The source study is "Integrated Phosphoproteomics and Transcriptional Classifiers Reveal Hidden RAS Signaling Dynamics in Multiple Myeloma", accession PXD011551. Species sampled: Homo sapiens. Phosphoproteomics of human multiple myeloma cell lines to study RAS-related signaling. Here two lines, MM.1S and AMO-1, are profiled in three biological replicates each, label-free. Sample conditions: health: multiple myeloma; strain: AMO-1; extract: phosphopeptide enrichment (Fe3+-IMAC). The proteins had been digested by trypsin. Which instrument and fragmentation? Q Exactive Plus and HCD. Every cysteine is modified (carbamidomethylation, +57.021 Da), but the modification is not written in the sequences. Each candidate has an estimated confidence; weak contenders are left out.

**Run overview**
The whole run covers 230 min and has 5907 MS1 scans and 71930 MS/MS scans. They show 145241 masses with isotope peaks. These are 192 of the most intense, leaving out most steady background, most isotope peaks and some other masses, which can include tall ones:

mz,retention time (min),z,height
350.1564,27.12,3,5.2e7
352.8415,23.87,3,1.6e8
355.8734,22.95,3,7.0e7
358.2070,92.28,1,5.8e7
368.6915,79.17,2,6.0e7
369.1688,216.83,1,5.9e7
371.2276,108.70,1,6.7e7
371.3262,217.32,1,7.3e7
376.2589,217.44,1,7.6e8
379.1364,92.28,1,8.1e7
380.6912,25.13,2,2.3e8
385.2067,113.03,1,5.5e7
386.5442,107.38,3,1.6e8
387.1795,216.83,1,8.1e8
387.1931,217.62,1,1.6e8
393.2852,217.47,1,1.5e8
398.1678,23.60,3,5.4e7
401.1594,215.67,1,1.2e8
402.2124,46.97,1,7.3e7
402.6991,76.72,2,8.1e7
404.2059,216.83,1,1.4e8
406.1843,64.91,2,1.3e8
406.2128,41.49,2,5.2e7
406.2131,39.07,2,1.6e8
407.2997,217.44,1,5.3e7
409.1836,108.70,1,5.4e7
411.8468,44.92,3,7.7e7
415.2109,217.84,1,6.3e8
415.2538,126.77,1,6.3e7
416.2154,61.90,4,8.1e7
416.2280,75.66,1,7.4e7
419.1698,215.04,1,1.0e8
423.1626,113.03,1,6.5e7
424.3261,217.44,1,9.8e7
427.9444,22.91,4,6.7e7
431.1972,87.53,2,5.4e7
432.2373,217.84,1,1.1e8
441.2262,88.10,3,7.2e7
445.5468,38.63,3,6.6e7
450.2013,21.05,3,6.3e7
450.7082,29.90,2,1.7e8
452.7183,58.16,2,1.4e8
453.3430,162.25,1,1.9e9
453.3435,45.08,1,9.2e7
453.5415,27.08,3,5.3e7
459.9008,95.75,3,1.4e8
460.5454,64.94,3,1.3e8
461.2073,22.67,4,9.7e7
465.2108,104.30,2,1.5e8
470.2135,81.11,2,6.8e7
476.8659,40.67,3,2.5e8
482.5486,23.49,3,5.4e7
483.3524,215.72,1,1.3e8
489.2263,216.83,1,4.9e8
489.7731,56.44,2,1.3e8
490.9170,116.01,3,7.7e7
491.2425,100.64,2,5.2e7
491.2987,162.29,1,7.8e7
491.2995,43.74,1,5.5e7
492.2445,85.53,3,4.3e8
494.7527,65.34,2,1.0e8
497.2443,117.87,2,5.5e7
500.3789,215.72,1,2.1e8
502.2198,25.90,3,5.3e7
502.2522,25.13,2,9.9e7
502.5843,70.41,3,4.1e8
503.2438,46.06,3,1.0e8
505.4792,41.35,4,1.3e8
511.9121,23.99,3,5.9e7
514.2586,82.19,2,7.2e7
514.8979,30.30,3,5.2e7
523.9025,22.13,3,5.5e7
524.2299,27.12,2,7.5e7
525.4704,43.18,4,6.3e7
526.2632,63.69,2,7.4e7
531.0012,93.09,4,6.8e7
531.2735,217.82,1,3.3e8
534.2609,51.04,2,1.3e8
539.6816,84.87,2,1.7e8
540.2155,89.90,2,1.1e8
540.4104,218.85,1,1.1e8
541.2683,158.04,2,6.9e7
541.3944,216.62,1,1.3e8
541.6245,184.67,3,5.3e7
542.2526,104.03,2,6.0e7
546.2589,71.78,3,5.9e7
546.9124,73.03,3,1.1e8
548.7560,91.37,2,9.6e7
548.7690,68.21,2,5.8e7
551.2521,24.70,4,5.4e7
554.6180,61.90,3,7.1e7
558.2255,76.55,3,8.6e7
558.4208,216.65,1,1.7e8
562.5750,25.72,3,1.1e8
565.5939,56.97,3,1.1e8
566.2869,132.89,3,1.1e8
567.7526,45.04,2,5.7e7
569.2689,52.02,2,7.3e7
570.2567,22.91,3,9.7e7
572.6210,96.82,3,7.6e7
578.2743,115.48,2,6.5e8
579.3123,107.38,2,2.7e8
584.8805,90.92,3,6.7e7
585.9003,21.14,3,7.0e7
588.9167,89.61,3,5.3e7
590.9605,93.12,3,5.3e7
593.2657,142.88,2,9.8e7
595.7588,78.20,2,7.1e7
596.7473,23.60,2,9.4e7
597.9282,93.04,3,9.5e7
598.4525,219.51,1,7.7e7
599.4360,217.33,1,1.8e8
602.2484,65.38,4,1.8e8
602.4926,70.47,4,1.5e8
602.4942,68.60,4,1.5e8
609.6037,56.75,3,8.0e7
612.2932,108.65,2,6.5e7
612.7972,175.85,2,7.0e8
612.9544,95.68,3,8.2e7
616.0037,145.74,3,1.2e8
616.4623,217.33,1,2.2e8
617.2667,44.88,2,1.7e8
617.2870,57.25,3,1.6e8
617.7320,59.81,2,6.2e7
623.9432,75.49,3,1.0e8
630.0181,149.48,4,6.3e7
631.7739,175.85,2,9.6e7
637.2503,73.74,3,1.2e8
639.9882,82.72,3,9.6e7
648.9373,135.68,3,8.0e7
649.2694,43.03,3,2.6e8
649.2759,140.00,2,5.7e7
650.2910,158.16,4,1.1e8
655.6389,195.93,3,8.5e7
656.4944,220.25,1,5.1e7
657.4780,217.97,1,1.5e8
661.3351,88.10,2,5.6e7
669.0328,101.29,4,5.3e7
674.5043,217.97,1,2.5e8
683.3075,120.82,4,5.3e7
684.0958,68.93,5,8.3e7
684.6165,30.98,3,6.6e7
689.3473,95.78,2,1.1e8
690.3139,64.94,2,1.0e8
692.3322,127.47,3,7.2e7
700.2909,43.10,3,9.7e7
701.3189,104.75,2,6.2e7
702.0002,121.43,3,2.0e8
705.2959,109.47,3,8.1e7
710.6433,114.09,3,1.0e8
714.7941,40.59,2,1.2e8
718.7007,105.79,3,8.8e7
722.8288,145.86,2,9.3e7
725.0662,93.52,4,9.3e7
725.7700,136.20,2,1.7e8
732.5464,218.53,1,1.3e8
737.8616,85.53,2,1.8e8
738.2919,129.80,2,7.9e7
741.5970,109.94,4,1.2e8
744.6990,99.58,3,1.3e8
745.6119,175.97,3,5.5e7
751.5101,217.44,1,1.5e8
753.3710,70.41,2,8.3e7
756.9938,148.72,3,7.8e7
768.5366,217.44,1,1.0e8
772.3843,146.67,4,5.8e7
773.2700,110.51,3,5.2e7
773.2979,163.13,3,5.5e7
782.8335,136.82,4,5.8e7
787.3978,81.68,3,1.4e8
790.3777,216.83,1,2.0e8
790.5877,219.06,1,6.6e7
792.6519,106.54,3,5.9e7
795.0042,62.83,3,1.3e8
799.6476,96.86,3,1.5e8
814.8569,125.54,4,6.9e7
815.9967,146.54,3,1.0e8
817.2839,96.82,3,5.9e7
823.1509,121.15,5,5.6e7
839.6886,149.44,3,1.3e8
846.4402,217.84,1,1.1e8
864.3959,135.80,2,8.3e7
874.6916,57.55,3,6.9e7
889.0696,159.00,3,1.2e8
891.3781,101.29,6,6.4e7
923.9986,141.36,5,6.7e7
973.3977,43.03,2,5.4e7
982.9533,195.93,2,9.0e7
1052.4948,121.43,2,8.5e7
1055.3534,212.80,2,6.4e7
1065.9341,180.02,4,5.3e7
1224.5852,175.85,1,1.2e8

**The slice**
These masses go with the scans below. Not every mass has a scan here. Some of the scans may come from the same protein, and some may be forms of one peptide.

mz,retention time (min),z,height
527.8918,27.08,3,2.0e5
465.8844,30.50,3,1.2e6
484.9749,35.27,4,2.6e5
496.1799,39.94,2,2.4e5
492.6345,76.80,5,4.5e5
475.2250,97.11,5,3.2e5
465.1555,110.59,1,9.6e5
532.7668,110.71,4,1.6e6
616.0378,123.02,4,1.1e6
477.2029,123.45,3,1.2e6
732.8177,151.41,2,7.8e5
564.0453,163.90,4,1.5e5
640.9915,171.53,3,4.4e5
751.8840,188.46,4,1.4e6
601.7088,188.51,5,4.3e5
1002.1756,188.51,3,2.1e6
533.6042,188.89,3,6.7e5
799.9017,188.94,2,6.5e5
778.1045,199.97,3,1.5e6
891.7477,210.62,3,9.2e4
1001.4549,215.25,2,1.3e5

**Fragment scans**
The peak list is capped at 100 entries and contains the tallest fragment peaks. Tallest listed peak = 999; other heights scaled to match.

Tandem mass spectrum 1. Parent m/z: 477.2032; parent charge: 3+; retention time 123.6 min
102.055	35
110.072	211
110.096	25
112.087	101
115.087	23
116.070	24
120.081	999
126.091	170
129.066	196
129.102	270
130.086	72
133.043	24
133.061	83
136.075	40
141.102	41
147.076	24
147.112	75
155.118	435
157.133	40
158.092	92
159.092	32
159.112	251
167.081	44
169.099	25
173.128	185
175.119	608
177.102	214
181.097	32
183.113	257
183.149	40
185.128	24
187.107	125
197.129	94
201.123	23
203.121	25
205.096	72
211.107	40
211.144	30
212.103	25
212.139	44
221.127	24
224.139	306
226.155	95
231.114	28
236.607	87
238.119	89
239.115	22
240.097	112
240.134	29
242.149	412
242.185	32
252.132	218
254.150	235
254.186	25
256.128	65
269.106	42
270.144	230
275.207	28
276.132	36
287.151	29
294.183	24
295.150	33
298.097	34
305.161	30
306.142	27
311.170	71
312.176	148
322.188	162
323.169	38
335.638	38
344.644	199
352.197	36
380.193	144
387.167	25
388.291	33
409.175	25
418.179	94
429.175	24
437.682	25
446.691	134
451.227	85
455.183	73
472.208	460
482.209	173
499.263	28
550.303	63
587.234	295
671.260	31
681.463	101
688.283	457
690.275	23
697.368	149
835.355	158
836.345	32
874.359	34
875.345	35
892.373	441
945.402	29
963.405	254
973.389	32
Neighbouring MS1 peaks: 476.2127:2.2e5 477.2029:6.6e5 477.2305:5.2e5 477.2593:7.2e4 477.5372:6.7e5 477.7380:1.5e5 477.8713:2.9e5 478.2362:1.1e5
Fragment assignments:
120.081  immonium F
175.119  y1+
472.208  y3+
688.283  y5+
892.373  y7+
242.149  int LAG
587.234  y4+
963.405  y8+
159.112  a2+
177.102  int GF-CO
110.072  immonium H
344.644  y5++
129.066  int AG
482.209  y8++
835.355  y6+
312.176  y2+
446.691  y7++
187.107  b2+
112.087  immonium R-NH3
418.179  y6++
158.092  y1-NH3+
236.607  y3++
455.183  y3-NH3+
205.096  int GF
256.128  b3-H3PO4+
157.133  int LA-CO
335.638  y5-H2O++
276.132  int AGF
875.345  y7-NH3+
298.097  int CH
874.359  y7-H2O+
295.150  y2-NH3+
671.260  y5-NH3+
945.402  y8-H2O+
306.142  int GFT
169.099  b2-H2O+
409.175  y6-H2O++
437.682  y7-H2O++
133.043  immonium C(cam)
185.128  int LA
Assignment: VSS(ph)LAGFTDCHR [likely, 75%]; alternatively VS(ph)SLAGFTDCHR [unlikely, 25%]
Too few site-determining ions to place the modification firmly.
From: Transient receptor potential cation channel subfamily M member 7 (TRPM7, Q96QT4)

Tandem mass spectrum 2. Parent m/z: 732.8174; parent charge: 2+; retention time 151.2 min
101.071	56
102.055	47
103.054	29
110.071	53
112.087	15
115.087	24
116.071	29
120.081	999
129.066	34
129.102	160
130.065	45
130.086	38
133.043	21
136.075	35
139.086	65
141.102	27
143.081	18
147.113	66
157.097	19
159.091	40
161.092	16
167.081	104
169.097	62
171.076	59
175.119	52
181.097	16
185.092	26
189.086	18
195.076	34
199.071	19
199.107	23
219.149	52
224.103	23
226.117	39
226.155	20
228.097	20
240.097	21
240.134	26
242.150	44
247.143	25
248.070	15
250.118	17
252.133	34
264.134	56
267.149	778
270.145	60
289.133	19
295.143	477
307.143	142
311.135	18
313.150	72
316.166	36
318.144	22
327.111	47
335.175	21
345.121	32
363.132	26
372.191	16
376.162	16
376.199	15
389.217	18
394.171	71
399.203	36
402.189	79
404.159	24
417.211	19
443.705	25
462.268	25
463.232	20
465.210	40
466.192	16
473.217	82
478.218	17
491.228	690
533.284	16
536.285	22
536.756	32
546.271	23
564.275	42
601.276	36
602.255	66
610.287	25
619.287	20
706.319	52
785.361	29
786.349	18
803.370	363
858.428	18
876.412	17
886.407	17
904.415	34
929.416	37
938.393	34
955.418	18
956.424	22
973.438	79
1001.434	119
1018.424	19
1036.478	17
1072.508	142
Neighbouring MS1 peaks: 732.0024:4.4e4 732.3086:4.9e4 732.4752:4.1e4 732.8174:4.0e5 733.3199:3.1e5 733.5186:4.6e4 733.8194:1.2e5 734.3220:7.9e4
Fragment assignments:
120.081  immonium F
267.149  a2+
491.228  y4+
295.143  b2+
803.370  y7+
129.102  y1-H2O+
307.143  y2+
1072.508  y10-H3PO4+
167.081  int PS-H2O
473.217  y4-H2O+
973.438  y9-H3PO4+
402.189  y7++
313.150  int PSQ
394.171  y3+
147.113  y1+
602.255  y5-NH3+
101.071  immonium Q
706.319  y6+
219.149  int FV-CO
327.111  int PSC-H2O
564.275  b5-H3PO4+
226.117  int QP
130.086  y1-NH3+
601.276  y5-H2O+
904.415  y8+
536.756  y10-H3PO4++
345.121  int PSC
785.361  y7-H2O+
185.092  int PS
247.143  int FV
610.287  y11-H3PO4++
443.705  y8-H2O++
199.107  int TP
133.043  immonium C(cam)
463.232  b4-H3PO4+
619.287  y5+
157.097  int PS-CO
289.133  y2-H2O+
786.349  y7-NH3+
886.407  y8-H2O+
181.097  int TP-H2O
376.162  y3-H2O+
376.199  b3-H2O+
248.070  int SC
Assignment: FFVS(ph)TPSQPSCK [probable, 95%]
From: Transient receptor potential cation channel subfamily M member 7 (TRPM7, Q96QT4)

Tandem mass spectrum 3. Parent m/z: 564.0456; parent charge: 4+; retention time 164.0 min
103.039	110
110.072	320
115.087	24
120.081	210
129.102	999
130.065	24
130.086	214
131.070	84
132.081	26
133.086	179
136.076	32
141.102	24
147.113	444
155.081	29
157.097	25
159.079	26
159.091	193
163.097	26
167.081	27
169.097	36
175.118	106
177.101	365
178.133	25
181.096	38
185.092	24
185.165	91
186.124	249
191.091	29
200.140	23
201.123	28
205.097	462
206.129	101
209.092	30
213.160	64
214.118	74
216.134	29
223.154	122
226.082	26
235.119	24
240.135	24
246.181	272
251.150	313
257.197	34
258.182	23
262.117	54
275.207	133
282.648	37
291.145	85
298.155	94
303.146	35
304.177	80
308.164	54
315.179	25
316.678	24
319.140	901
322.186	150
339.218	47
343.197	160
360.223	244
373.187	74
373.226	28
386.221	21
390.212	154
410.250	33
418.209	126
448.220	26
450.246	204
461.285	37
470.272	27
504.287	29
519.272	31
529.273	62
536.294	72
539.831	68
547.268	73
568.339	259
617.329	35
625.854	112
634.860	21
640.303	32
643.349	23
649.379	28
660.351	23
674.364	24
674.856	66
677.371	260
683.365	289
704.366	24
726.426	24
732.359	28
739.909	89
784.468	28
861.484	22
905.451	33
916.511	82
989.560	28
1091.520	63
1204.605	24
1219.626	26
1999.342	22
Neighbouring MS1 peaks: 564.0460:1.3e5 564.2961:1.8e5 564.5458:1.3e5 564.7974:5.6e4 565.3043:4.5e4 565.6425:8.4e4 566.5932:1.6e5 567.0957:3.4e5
Fragment assignments:
129.102  y1-H2O+
147.113  y1+
110.072  immonium H
251.150  b2+
683.365  y12-H3PO4++
677.371  b6+
568.339  y10-H3PO4++
130.086  y1-NH3+
450.246  b4+
159.091  immonium W
322.186  b3+
275.207  y2+
223.154  a2+
625.854  y11-H3PO4++
739.909  y13-H3PO4++
304.177  b3-H2O+
547.268  b5-NH3+
539.831  y9-H3PO4++
282.648  b5++
461.285  y3+
617.329  y10++
257.197  y2-H2O+
410.250  int GPVR
732.359  y12++
649.379  a6+
726.426  y6-H3PO4+
258.182  y2-NH3+
660.351  b6-NH3+
Assignment: HLAQNLIDDGPVRPS(ph)VWKK [confident, 99%]
From: Transient receptor potential cation channel subfamily M member 7 (TRPM7, Q96QT4)

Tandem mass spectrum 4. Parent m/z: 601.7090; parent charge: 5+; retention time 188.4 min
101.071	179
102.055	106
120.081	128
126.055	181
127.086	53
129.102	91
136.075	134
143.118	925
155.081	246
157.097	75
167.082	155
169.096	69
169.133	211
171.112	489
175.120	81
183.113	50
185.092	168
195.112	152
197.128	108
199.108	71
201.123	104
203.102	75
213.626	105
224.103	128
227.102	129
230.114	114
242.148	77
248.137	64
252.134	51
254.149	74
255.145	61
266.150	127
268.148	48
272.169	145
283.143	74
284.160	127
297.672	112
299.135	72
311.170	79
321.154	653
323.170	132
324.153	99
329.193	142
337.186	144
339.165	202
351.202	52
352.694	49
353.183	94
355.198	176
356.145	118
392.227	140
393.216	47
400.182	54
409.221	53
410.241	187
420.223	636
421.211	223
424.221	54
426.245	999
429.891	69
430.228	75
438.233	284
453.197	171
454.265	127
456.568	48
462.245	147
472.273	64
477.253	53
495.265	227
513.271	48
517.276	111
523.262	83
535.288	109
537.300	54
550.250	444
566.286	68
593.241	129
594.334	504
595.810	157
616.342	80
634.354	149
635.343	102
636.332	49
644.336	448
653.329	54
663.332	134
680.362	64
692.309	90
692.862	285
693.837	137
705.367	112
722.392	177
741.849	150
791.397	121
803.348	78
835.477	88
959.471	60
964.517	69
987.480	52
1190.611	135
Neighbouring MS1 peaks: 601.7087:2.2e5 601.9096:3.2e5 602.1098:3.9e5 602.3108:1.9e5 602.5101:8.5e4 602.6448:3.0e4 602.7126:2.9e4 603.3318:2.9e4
Fragment assignments:
426.245  y4+
143.118  a2+
594.334  y6-H3PO4+
171.112  b2+
644.336  y12-H3PO4++
550.250  int PPPEE
692.862  y13-H3PO4++
438.233  int PGPSV
155.081  int PG
495.265  y5-H3PO4+
169.133  int PV-CO
339.165  int PGPS
101.071  immonium Q
722.392  y7-H3PO4+
355.198  b4-H2O+
453.197  int PPEE
185.092  int PS
595.810  y11-H3PO4++
167.082  int PS-H2O
195.112  int PP
741.849  y13++
272.169  y2+
329.193  y3+
1190.611  y11-H3PO4+
663.332  int PPPEEL
593.241  y5+
227.102  int PE
266.150  int PSV-H2O
284.160  int PSV
454.265  b5-H2O+
791.397  y14++
356.145  int PEE
230.114  int TQ
297.672  y6-H3PO4++
535.288  int PVPGPS
197.128  int PV
102.055  immonium E
213.626  y4++
201.123  int VT
324.153  int PPE
692.309  y6+
835.477  y8-H3PO4+
175.120  y1+
803.348  y7-NH3+
242.148  int LQ
157.097  int PS-CO
203.102  int TT
430.228  int TVTQ
254.149  b3-H2O+
199.108  int TP
964.517  y9-H3PO4+
472.273  b5+
248.137  y5-H3PO4++
255.145  y2-NH3+
409.221  y4-NH3+
127.086  int PG-CO
351.202  int PVPG
252.134  int PGP
183.113  int VT-H2O
Assignment: AVTTVTQSTPVPGPSVPPPEELQVS(ph)PGPR [confident, 99%]
From: Host cell factor 1 (HCFC1, P51610)

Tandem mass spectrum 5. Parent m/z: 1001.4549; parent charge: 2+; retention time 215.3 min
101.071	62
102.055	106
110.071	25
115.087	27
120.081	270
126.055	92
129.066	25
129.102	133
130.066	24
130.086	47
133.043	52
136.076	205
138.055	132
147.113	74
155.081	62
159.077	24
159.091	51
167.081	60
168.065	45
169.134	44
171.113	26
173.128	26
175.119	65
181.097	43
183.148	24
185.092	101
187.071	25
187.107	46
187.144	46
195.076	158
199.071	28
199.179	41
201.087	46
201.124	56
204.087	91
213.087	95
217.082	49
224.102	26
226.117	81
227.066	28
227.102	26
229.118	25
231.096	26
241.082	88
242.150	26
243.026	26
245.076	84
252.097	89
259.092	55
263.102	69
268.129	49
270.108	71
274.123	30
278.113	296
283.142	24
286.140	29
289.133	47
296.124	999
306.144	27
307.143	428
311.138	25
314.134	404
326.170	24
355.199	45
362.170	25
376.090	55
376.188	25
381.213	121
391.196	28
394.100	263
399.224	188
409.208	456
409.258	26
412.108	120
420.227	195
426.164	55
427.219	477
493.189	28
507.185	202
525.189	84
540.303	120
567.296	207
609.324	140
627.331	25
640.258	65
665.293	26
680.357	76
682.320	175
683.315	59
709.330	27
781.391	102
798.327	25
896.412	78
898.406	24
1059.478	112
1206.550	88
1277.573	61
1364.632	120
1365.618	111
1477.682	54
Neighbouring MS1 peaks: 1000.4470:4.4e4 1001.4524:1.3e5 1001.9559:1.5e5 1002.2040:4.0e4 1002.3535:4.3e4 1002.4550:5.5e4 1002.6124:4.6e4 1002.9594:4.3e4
Fragment assignments:
427.219  b4-H3PO4+
307.143  y2+
314.134  b3-H3PO4+
120.081  immonium F
394.100  b3-H2O+
567.296  y4+
136.076  immonium Y
507.185  b4-H2O+
420.227  y3+
682.320  y5+
129.102  y1-H2O+
412.108  b3+
540.303  b5-H3PO4+
1364.632  y11+
1059.478  y8+
781.391  y6+
213.087  b2-H3PO4+
1206.550  y9+
525.189  b4+
896.412  y7+
147.113  y1+
263.102  int DF
1277.573  y10+
201.124  int LS
426.164  int FYD
1477.682  y12+
133.043  immonium C(cam)
289.133  y2-H2O+
130.086  y1-NH3+
274.123  int LC
493.189  int YDVD
306.144  int SAF
665.293  y5-NH3+
173.128  int LS-CO
376.188  int DFL
627.331  b6-H3PO4+
311.138  int FY
362.170  int VDF
283.142  int FY-CO
159.077  int SA
Assignment: (ac)-S(ph)TTLLSAFYDVDFLCK [possible, 50%]; alternatively (ac)-STT(ph)LLSAFYDVDFLCK [unlikely, 35%]; alternatively (ac)-ST(ph)TLLSAFYDVDFLCK [unlikely, 15%]
Too few site-determining ions to place the modification firmly.
From: mRNA decay activator protein ZFP36L2 (ZFP36L2, P47974)

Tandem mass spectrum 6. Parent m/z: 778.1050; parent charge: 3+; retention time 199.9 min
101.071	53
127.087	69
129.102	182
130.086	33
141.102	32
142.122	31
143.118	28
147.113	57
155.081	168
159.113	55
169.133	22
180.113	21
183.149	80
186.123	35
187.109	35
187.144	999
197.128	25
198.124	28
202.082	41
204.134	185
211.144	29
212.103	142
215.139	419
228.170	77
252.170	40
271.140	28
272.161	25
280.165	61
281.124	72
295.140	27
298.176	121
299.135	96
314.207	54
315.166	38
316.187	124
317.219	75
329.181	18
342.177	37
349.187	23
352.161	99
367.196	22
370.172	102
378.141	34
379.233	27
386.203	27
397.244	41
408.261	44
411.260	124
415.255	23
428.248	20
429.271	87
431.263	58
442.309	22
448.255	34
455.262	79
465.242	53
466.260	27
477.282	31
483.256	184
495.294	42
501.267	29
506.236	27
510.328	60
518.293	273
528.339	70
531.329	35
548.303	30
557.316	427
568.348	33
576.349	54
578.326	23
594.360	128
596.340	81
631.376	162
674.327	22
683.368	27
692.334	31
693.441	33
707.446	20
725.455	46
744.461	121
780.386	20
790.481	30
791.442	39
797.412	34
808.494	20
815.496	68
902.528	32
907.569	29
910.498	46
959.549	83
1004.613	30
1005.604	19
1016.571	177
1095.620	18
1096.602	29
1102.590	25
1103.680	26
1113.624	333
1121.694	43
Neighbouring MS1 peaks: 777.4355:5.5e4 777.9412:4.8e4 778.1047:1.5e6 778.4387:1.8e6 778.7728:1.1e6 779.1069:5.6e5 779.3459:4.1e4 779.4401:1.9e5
Fragment assignments:
187.144  a2+
557.316  y12++
215.139  b2+
1113.624  y12+
518.293  y5+
204.134  y2+
483.256  int PGGSAL
129.102  y1-H2O+
1016.571  y11+
155.081  int PG
631.376  y6+
212.103  int PGG
411.260  b4-H2O+
316.187  b3+
744.461  y7+
298.176  b3-H2O+
370.172  int PGGSA
299.135  int PGGS
429.271  b4+
959.549  y10+
183.149  int PI-CO
228.170  int VK
317.219  y3+
528.339  b5+
127.087  int PG-CO
815.496  y8+
510.328  b5-H2O+
431.263  y4+
147.113  y1+
159.113  y3++
314.207  int TLV
725.455  b7-H3PO4+
1121.694  b11-H3PO4+
397.244  int PISV
202.082  int SN
315.166  int ISN
186.123  y2-H2O+
187.109  y2-NH3+
378.141  int S(ph)PI
130.086  y1-NH3+
902.528  y9+
211.144  int PI
501.267  y5-NH3+
1096.602  y12-NH3+
506.236  int KS(ph)PI
1102.590  b10-H2O+
272.161  int SAL
197.128  b2-H2O+
428.248  int LISN
329.181  int GSAL
1095.620  y12-H2O+
Assignment: TITLVKS(ph)PISVPGGSALISNLGK [possible, 60%]; alternatively TITLVKSPIS(ph)VPGGSALISNLGK [unlikely, 35%]
Too few site-determining ions to place the modification firmly.
From: Host cell factor 1 (HCFC1, P51610)

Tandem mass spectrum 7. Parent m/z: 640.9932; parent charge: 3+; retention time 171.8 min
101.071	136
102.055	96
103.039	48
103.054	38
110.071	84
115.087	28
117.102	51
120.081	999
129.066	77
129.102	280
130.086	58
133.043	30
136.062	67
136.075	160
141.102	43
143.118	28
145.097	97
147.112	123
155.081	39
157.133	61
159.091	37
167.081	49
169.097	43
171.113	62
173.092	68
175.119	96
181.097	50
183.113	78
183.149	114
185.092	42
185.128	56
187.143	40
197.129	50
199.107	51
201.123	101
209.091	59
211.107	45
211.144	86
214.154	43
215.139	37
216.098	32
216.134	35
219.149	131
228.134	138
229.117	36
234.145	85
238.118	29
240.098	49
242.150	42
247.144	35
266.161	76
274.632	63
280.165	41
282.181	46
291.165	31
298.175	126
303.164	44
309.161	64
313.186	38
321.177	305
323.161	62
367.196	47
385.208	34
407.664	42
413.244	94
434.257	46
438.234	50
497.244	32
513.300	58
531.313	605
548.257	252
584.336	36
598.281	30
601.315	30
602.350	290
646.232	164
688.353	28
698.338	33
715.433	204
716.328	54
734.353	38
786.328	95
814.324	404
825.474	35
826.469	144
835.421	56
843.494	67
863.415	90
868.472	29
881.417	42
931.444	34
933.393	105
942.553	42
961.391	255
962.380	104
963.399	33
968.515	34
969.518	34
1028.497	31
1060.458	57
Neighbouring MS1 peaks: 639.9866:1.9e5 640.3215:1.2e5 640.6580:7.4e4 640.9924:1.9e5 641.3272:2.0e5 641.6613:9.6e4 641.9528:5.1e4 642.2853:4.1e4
Fragment assignments:
120.081  immonium F
531.313  y5+
814.324  b8-H2O+
321.177  y3+
602.350  y6+
129.102  y1-H2O+
961.391  b9-H2O+
715.433  y7+
646.232  b6-H2O+
826.469  y8-NH3+
228.134  int VQ
101.071  immonium Q
219.149  int FV-CO
298.175  int PLS
147.112  y1+
183.149  int PL-CO
962.380  b9-NH3+
201.123  int LS
102.055  a1+
413.244  y8-H2O++
211.144  int PL
234.145  y2+
183.113  int LS-H2O
266.161  y5++
843.494  y8+
157.133  int LA-CO
209.091  b2-H2O+
130.086  y1-NH3+
513.300  y5-H2O+
1060.458  b10-H2O+
185.128  int LA
199.107  a2+
434.257  y4+
282.181  int LAP
303.164  y3-H2O+
141.102  int PA-CO
169.097  int PA
214.154  int QL-CO
242.150  int QL
942.553  y9+
881.417  b9-H3PO4+
407.664  b8-H2O++
280.165  int PLS-H2O
155.081  int PG
313.186  int QLA
734.353  b8-H3PO4+
584.336  y6-H2O+
216.134  y2-H2O+
247.144  int FV
825.474  y8-H2O+
385.208  int PLSS
497.244  b5+
Assignment: EPGGRS(ph)PAFVQLAPLSSK [confident, 99%]
From: Host cell factor 1 (HCFC1, P51610)

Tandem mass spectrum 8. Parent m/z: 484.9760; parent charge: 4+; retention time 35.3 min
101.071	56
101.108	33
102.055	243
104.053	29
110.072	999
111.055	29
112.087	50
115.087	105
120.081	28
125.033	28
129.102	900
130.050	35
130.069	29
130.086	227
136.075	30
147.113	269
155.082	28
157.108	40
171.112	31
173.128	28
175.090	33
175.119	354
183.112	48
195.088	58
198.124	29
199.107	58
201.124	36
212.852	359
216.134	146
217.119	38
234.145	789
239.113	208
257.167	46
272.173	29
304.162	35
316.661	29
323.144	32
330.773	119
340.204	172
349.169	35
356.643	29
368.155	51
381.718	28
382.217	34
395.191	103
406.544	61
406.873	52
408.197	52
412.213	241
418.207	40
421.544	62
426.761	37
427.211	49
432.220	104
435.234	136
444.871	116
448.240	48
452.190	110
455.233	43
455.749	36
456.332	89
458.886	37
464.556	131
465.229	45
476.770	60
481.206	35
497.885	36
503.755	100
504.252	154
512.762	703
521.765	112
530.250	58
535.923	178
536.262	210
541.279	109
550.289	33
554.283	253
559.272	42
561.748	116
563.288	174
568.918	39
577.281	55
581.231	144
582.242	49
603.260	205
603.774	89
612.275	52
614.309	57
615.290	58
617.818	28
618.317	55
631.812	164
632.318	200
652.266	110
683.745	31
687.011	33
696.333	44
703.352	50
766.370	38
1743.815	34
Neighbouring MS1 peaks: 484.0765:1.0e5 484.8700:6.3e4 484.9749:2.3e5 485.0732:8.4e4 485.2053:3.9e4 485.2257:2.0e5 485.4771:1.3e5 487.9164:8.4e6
Fragment assignments:
110.072  immonium H
129.102  y1-H2O+
234.145  y2+
512.762  b9-H3PO4++
147.113  y1+
102.055  immonium E
130.086  y1-NH3+
603.260  b10-H2O++
632.318  b11-H3PO4++ 13C
563.288  b10-H3PO4++
340.204  b3-NH3+
631.812  b11-H3PO4++
216.134  y2-H2O+
561.748  b9++
530.250  b13+++
577.281  y5+
408.197  y7++
612.275  b10++
368.155  int THE
112.087  immonium R-NH3
448.240  y4+
183.112  b2-H2O+
257.167  b4++
696.333  y6-H2O+
559.272  y5-H2O+
217.119  y2-NH3+
201.124  b2+
349.169  y3+
481.206  int HEVD
101.108  immonium K
175.090  y3++
173.128  a2+
Assignment: ISRRPS(ph)TEDTHEVDSK [likely, 80%]; alternatively IS(ph)RRPSTEDTHEVDSK [unlikely, 15%]; alternatively ISRRPST(ph)EDTHEVDSK [unlikely, 5%]
Too few site-determining ions to place the modification firmly.
From: Transient receptor potential cation channel subfamily M member 7 (TRPM7, Q96QT4)

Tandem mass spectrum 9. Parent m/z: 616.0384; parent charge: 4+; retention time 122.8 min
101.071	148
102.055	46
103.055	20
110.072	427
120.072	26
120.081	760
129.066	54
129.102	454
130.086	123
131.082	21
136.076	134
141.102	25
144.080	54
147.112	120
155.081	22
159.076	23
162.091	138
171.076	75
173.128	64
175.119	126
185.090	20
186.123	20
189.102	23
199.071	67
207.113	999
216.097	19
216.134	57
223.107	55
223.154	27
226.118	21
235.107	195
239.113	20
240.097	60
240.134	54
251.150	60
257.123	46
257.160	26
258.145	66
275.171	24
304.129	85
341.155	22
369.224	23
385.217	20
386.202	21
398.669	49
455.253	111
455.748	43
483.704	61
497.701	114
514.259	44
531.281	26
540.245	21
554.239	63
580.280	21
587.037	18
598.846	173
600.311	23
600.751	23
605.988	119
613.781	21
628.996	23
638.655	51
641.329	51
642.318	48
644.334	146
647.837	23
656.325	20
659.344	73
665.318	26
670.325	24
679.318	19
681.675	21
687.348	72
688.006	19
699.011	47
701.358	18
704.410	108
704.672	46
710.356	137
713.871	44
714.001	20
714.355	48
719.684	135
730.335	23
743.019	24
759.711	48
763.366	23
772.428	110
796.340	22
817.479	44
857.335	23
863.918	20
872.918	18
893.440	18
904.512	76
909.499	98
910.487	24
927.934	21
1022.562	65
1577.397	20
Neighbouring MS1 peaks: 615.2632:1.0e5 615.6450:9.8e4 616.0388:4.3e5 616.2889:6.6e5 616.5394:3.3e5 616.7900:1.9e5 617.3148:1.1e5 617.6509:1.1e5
Fragment assignments:
207.113  a2+
120.081  immonium F
129.102  y1-H2O+
110.072  immonium H
235.107  b2+
101.071  immonium Q
644.334  y16+++
130.086  y1-NH3+
147.112  y1+
605.988  y15+++
455.253  y7++
772.428  y6+
909.499  y7+
304.129  b3-H3PO4+
659.344  y5+
687.348  y17+++
258.145  y2-NH3+
1022.562  y8+
251.150  int HL
642.318  y5-NH3+
102.055  immonium E
257.123  int QQ
514.259  y4-NH3+
223.154  int HL-CO
531.281  y4+
257.160  y2-H2O+
743.019  y18+++
275.171  y2+
386.202  y3-NH3+
385.217  y3-H2O+
216.097  int SQ
Assignment: SFS(ph)EN(deam)GDRSQHLLHLQQQQK [likely, 80%]; alternatively none of these [unlikely, 20%]
From: mRNA decay activator protein ZFP36L2 (ZFP36L2, P47974), if the peptide is right

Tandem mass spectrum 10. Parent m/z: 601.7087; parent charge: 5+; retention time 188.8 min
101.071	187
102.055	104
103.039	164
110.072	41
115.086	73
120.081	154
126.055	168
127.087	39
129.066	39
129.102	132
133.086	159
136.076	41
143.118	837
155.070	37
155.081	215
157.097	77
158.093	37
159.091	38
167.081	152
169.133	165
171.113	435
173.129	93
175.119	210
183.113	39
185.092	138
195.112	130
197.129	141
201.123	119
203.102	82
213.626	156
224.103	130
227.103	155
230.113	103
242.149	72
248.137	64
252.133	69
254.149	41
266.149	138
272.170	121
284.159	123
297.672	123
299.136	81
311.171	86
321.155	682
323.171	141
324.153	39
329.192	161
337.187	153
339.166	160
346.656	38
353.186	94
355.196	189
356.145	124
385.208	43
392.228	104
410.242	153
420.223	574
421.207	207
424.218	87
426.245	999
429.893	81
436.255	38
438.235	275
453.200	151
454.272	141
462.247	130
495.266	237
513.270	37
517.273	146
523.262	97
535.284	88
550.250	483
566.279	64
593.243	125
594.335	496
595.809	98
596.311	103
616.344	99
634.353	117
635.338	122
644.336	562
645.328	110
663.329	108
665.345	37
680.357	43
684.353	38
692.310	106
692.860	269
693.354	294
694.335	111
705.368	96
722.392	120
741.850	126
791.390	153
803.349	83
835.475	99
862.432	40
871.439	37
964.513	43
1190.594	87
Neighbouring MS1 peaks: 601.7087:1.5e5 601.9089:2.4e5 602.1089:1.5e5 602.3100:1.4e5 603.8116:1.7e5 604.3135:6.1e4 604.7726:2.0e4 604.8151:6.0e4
The same precursor as scan 4 and at about the same time. Recurring here: that scan's y2+, y3+, y4+, y4++, y5+, y6+, y13++ and y14++.
Fragment assignments:
426.245  y4+
143.118  a2+
644.336  y12-H3PO4++
594.335  y6-H3PO4+
550.250  int PPPEE
171.113  b2+
438.235  int PGPSV
692.860  y13-H3PO4++
495.266  y5-H3PO4+
155.081  int PG
175.119  y1+
421.207  int PPPE
355.196  b4-H2O+
101.071  immonium Q
169.133  int PV-CO
329.192  y3+
339.166  int PGPS
213.626  y4++
227.103  int PE
791.390  y14++
167.081  int PS-H2O
453.200  int PPEE
197.129  int PV
266.149  int PSV-H2O
185.092  int PS
195.112  int PP
741.850  y13++
593.243  y5+
356.145  int PEE
297.672  y6-H3PO4++
284.159  int PSV
272.170  y2+
722.392  y7-H3PO4+
201.123  int VT
694.335  int PPEELQ
663.329  int PPPEEL
692.310  y6+
102.055  immonium E
230.113  int TQ
596.311  y11-H3PO4++ 13C
835.475  y8-H3PO4+
595.809  y11-H3PO4++
173.129  int VT-CO
535.284  int PVPGPS
803.349  y7-NH3+
203.102  int TT
157.097  int PS-CO
242.149  int LQ
252.133  int PGP
248.137  y5-H3PO4++
566.279  int PPEEL
385.208  int STPV
964.513  y9-H3PO4+
254.149  b3-H2O+
324.153  int PPE
183.113  int VT-H2O
127.087  int PG-CO
684.353  b7-NH3+
346.656  y6++
158.093  y1-NH3+
Assignment: AVTTVTQSTPVPGPSVPPPEELQVS(ph)PGPR [confident, 99%]
From: Host cell factor 1 (HCFC1, P51610)

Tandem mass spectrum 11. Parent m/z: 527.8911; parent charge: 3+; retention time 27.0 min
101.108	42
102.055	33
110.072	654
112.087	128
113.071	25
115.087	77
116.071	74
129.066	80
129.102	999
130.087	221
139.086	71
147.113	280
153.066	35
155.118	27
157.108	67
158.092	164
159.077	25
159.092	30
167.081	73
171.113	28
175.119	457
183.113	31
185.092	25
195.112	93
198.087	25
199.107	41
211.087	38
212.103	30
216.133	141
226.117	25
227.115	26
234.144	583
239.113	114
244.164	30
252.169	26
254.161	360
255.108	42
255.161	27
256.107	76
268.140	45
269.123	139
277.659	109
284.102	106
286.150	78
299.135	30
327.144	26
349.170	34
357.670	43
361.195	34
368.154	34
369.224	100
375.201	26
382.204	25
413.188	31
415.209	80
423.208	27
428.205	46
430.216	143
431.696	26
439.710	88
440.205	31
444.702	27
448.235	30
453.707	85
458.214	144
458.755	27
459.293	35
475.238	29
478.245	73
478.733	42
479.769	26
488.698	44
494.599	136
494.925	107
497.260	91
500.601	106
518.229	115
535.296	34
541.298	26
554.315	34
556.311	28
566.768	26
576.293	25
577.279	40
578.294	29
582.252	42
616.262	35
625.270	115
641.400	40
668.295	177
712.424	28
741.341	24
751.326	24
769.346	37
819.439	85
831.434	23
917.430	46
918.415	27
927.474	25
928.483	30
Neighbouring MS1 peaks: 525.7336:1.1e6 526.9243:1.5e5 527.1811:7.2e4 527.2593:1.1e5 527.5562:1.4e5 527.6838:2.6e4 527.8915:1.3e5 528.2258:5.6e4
Fragment assignments:
129.102  y1-H2O+
110.072  immonium H
234.144  y2+
254.161  b2+
147.113  y1+
130.087  y1-NH3+
668.295  b6-H3PO4+
216.133  y2-H2O+
112.087  immonium R-NH3
518.229  b9-H3PO4++
625.270  b11-H3PO4++
453.707  b8-H3PO4++
357.670  y6++
101.108  immonium K
577.279  y5+
211.087  b3++
769.346  b7-H3PO4+
349.170  y3+
368.154  int THE
102.055  immonium E
448.235  y4+
Assignment: RPS(ph)TEDTHEVDSK at M+1 [possible, 55%]; alternatively RPST(ph)EDTHEVDSK at M+1 [unlikely, 25%]; alternatively RPSTEDT(ph)HEVDSK at M+1 [unlikely, 20%]
Too few site-determining ions to place the modification firmly.
From: Transient receptor potential cation channel subfamily M member 7 (TRPM7, Q96QT4)

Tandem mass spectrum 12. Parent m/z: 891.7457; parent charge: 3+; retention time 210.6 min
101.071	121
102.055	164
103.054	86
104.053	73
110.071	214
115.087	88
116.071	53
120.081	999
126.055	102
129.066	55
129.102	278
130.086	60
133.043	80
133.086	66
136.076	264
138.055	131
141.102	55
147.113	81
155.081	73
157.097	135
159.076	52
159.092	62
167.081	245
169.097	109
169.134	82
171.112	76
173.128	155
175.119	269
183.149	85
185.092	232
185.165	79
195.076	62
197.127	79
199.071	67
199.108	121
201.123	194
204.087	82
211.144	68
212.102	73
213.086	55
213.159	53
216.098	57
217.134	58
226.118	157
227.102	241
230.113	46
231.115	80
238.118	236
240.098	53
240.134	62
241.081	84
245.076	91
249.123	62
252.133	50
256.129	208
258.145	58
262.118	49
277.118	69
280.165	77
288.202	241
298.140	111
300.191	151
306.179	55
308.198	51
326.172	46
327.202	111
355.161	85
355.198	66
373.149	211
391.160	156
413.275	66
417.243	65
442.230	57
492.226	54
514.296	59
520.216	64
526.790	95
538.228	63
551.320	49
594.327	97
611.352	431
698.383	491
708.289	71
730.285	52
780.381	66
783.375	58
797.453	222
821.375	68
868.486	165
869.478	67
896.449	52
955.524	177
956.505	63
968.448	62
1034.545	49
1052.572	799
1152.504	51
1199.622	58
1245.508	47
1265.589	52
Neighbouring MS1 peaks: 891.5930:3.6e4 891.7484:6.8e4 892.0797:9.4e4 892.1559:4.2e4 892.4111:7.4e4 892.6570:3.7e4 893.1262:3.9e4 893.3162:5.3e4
Fragment assignments:
120.081  immonium F
1052.572  y10+
698.383  y6+
611.352  y5+
175.119  y1+
167.081  int PS-H2O
227.102  int PE
288.202  y2+
238.118  int PSA-H2O
185.092  int PS
797.453  y7+
373.149  b3-H2O+
256.129  int PSA
955.524  y9+
868.486  y8+
102.055  a1+
391.160  b3+
157.097  int PS-CO
199.108  int PE-CO
101.071  int AG-CO
298.140  int PEA
594.327  y5-NH3+
526.790  y10++
355.161  int PEAG
171.112  int AV
277.118  b2+
355.198  int PSAV
417.243  y3+
520.216  b4-H2O+
538.228  b4+
249.123  a2+
240.134  int SAV-H2O
514.296  y4+
258.145  int SAV
216.098  int SGA
442.230  int PSAVS
129.066  int AG
306.179  y5++
159.076  int SA
262.118  int FN
Assignment: EFNFPEAGS(ph)SSGALFPSAVSPPELR [possible, 40%]; alternatively EFNFPEAGSS(ph)SGALFPSAVSPPELR [unlikely, 30%]; alternatively EFNFPEAGSSS(ph)GALFPSAVSPPELR [unlikely, 25%]
Too few site-determining ions to place the modification firmly.
From: Transient receptor potential cation channel subfamily M member 7 (TRPM7, Q96QT4)

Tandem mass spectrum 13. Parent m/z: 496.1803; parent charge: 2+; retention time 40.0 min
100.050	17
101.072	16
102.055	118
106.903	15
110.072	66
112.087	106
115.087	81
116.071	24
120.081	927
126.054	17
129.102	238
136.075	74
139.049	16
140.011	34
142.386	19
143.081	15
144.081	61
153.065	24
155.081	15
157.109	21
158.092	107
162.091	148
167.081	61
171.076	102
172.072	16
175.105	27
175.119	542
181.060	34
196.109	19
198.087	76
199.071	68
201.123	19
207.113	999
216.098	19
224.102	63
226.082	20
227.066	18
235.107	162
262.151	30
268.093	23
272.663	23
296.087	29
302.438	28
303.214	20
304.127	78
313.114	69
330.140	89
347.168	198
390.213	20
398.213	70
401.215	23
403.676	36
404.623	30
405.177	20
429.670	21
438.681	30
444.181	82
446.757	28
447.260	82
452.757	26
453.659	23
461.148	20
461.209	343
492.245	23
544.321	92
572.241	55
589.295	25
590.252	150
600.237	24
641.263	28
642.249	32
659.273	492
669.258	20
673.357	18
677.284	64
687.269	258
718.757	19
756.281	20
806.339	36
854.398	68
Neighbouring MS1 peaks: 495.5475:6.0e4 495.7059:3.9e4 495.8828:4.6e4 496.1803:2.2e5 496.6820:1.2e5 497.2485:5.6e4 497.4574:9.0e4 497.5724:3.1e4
Fragment assignments:
207.113  a2+
120.081  immonium F
175.119  y1+
659.273  y6-H3PO4+
461.209  y4+
347.168  y3+
235.107  b2+
590.252  y5+
102.055  immonium E
158.092  y1-NH3+
112.087  immonium R-NH3
330.140  y3-NH3+
444.181  y4-NH3+
304.127  b3-H3PO4+
572.241  y5-H2O+
403.676  y7-H3PO4++
806.339  y7-H3PO4+
157.109  y1-H2O+
172.072  int NG
Assignment: SFS(ph)ENGDR [confident, 99%]
From: mRNA decay activator protein ZFP36L2 (ZFP36L2, P47974)

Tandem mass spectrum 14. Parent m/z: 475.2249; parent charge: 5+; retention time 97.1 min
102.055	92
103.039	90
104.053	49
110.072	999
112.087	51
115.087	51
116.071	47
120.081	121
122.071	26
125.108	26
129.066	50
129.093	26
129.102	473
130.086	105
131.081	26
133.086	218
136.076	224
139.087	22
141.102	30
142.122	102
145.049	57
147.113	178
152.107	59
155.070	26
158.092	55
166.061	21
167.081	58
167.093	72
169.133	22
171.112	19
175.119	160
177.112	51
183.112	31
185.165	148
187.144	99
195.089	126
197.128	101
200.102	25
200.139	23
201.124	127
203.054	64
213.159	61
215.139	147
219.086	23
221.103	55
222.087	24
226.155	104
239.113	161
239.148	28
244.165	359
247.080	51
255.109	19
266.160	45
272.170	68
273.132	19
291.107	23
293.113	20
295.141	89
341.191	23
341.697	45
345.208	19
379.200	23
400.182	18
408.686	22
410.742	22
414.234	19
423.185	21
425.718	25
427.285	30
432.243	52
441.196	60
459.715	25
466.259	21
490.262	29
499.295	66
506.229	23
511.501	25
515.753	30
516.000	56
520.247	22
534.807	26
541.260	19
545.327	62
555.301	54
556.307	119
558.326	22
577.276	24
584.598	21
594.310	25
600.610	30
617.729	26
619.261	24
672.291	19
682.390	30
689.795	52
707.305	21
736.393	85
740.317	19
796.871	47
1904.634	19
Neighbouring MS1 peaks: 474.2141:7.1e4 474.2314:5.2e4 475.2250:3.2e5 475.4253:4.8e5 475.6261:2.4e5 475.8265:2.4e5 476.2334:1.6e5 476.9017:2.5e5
Fragment assignments: none
Assignment: unassigned

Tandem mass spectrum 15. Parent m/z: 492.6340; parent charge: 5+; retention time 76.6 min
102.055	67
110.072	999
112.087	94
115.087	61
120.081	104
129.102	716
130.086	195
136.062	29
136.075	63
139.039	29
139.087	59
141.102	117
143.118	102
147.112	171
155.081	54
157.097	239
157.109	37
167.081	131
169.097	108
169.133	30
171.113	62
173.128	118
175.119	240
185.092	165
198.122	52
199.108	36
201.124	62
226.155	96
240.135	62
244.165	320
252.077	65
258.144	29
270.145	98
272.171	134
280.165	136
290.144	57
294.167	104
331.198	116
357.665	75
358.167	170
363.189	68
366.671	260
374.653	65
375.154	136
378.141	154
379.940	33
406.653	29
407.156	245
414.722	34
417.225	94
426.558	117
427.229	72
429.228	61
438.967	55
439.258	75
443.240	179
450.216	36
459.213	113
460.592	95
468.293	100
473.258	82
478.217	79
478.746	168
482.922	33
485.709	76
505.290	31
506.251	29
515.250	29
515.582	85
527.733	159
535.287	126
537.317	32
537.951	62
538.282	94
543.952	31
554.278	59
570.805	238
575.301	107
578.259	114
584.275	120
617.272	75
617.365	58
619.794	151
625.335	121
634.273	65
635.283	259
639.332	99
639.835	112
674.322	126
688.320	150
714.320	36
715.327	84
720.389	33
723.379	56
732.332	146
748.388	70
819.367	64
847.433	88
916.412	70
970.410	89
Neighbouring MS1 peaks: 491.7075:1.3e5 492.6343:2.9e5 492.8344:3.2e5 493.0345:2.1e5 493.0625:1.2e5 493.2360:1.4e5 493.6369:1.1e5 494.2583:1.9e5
Fragment assignments:
110.072  immonium H
129.102  y1-H2O+
244.165  y2+
366.671  y7++
635.283  y6+
157.097  y3-H2O++
570.805  b11-H3PO4++
130.086  y1-NH3+
147.112  y1+
478.746  b9-H3PO4++
185.092  int PS
527.733  b9++
619.794  b11++
688.320  b12++
732.332  y7+
167.081  int PS-H2O
535.287  b10-H3PO4++
584.275  b10++
141.102  int PA-CO
331.198  y3+
578.259  y5+
459.213  b12+++
639.835  b12-H3PO4++ 13C
169.097  int PA
294.167  b2+
639.332  b12-H3PO4++
226.155  y2-H2O+
112.087  immonium R-NH3
617.272  y6-H2O+
357.665  y7-H2O++
916.412  y9+
748.388  b7-H3PO4+
363.189  b3-H3PO4+
819.367  y8+
723.379  b14-H3PO4++
155.081  int PG
714.320  y7-H2O+
515.250  b14+++
Assignment: RHS(ph)ASNLHALAHPAPSPGSCSPK [likely, 70%]; alternatively RHSAS(ph)NLHALAHPAPSPGSCSPK [unlikely, 25%]
Too few site-determining ions to place the modification firmly.
From: mRNA decay activator protein ZFP36L2 (ZFP36L2, P47974)

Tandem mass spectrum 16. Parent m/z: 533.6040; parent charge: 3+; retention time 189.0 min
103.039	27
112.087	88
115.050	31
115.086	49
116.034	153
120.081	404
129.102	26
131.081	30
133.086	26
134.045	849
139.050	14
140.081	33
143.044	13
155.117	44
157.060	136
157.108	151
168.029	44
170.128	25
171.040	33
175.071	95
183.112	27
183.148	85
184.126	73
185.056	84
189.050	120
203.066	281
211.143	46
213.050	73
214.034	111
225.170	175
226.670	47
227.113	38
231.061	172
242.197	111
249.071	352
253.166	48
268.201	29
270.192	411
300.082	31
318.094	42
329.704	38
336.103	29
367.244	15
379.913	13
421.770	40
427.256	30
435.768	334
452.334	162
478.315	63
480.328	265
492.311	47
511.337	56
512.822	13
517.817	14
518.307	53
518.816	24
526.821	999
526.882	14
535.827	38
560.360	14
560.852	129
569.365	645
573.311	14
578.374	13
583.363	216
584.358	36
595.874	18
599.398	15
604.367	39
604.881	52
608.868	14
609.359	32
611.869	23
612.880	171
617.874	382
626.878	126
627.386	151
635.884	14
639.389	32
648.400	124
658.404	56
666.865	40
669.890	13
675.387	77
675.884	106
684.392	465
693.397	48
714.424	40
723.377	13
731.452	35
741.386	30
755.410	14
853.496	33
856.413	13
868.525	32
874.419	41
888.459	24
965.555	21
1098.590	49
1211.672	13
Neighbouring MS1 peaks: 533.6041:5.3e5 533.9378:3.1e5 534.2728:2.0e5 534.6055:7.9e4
Fragment assignments:
526.821  b9-H3PO4++
134.045  y1+
684.392  b12-H3PO4++
270.192  b2+
120.081  immonium F
249.071  y2+
435.768  b7++
203.066  int SD
480.328  b4+
583.363  b10-H3PO4++
231.061  y2-H2O+
452.334  a4+
116.034  y1-H2O+
626.878  b11-H3PO4++
242.197  a2+
175.071  int SD-CO
112.087  immonium R-NH3
183.148  int LP-CO
185.056  int SD-H2O
184.126  b3++
253.166  b2-NH3+
492.311  b8++
211.143  int LP
318.094  y3-H2O+
874.419  y8-H3PO4+
666.865  b11-H2O++
714.424  b6+
853.496  b7-NH3+
427.256  b7-NH3++
336.103  y3+
367.244  b3+
Assignment: RLPIFSRLS(ph)ISDD [confident, 99%]
From: mRNA decay activator protein ZFP36L2 (ZFP36L2, P47974) (or a close relative)

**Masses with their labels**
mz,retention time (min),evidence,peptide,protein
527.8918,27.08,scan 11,RPS(ph)TEDTHEVDSK at M+1 (site uncertain),TRPM7
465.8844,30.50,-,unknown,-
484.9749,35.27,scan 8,ISRRPS(ph)TEDTHEVDSK (site uncertain),TRPM7
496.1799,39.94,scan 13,SFS(ph)ENGDR,ZFP36L2
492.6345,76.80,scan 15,RHS(ph)ASNLHALAHPAPSPGSCSPK (site uncertain),ZFP36L2
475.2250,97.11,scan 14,unknown,-
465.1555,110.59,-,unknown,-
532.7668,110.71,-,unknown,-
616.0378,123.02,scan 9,SFS(ph)EN(deam)GDRSQHLLHLQQQQK (uncertain),"ZFP36L2, if the peptide is right"
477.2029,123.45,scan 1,VSS(ph)LAGFTDCHR (site uncertain),TRPM7
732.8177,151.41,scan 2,FFVS(ph)TPSQPSCK,TRPM7
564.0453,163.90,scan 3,HLAQNLIDDGPVRPS(ph)VWKK,TRPM7
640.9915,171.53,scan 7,EPGGRS(ph)PAFVQLAPLSSK,HCFC1
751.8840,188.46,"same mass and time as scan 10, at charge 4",AVTTVTQSTPVPGPSVPPPEELQVS(ph)PGPR,HCFC1
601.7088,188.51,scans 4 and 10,AVTTVTQSTPVPGPSVPPPEELQVS(ph)PGPR,HCFC1
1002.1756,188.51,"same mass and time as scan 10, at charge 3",AVTTVTQSTPVPGPSVPPPEELQVS(ph)PGPR,HCFC1
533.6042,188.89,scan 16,RLPIFSRLS(ph)ISDD,ZFP36L2 (or a close relative)
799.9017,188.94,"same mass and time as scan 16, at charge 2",RLPIFSRLS(ph)ISDD,ZFP36L2 (or a close relative)
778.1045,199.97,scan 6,TITLVKS(ph)PISVPGGSALISNLGK (site uncertain),HCFC1
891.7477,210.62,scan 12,EFNFPEAGS(ph)SSGALFPSAVSPPELR (site uncertain),TRPM7
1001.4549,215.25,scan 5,(ac)-S(ph)TTLLSAFYDVDFLCK (site uncertain),ZFP36L2

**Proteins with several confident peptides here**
- Scans 1, 2, 3, 8, 11 and 12: 6 peptides of Transient receptor potential cation channel subfamily M member 7 (TRPM7, Q96QT4). These scans cover residues 1273-1291, 1342-1366, 1401-1412, 1475-1486 and 1499-1514 of its 1865 residues.
- Scans 4, 6, 7 and 10: 3 peptides of Host cell factor 1 (HCFC1, P51610). These scans cover residues 660-682, 1200-1217 and 1483-1511 of its 2035 residues.
- Scans 5, 13, 15 and 16: 4 peptides of mRNA decay activator protein ZFP36L2 (ZFP36L2, P47974). These scans cover residues 2-17, 55-77, 123-130 and 482-494 of its 494 residues. 1 of the peptides could also come from a close relative. Scan 9 may belong here too.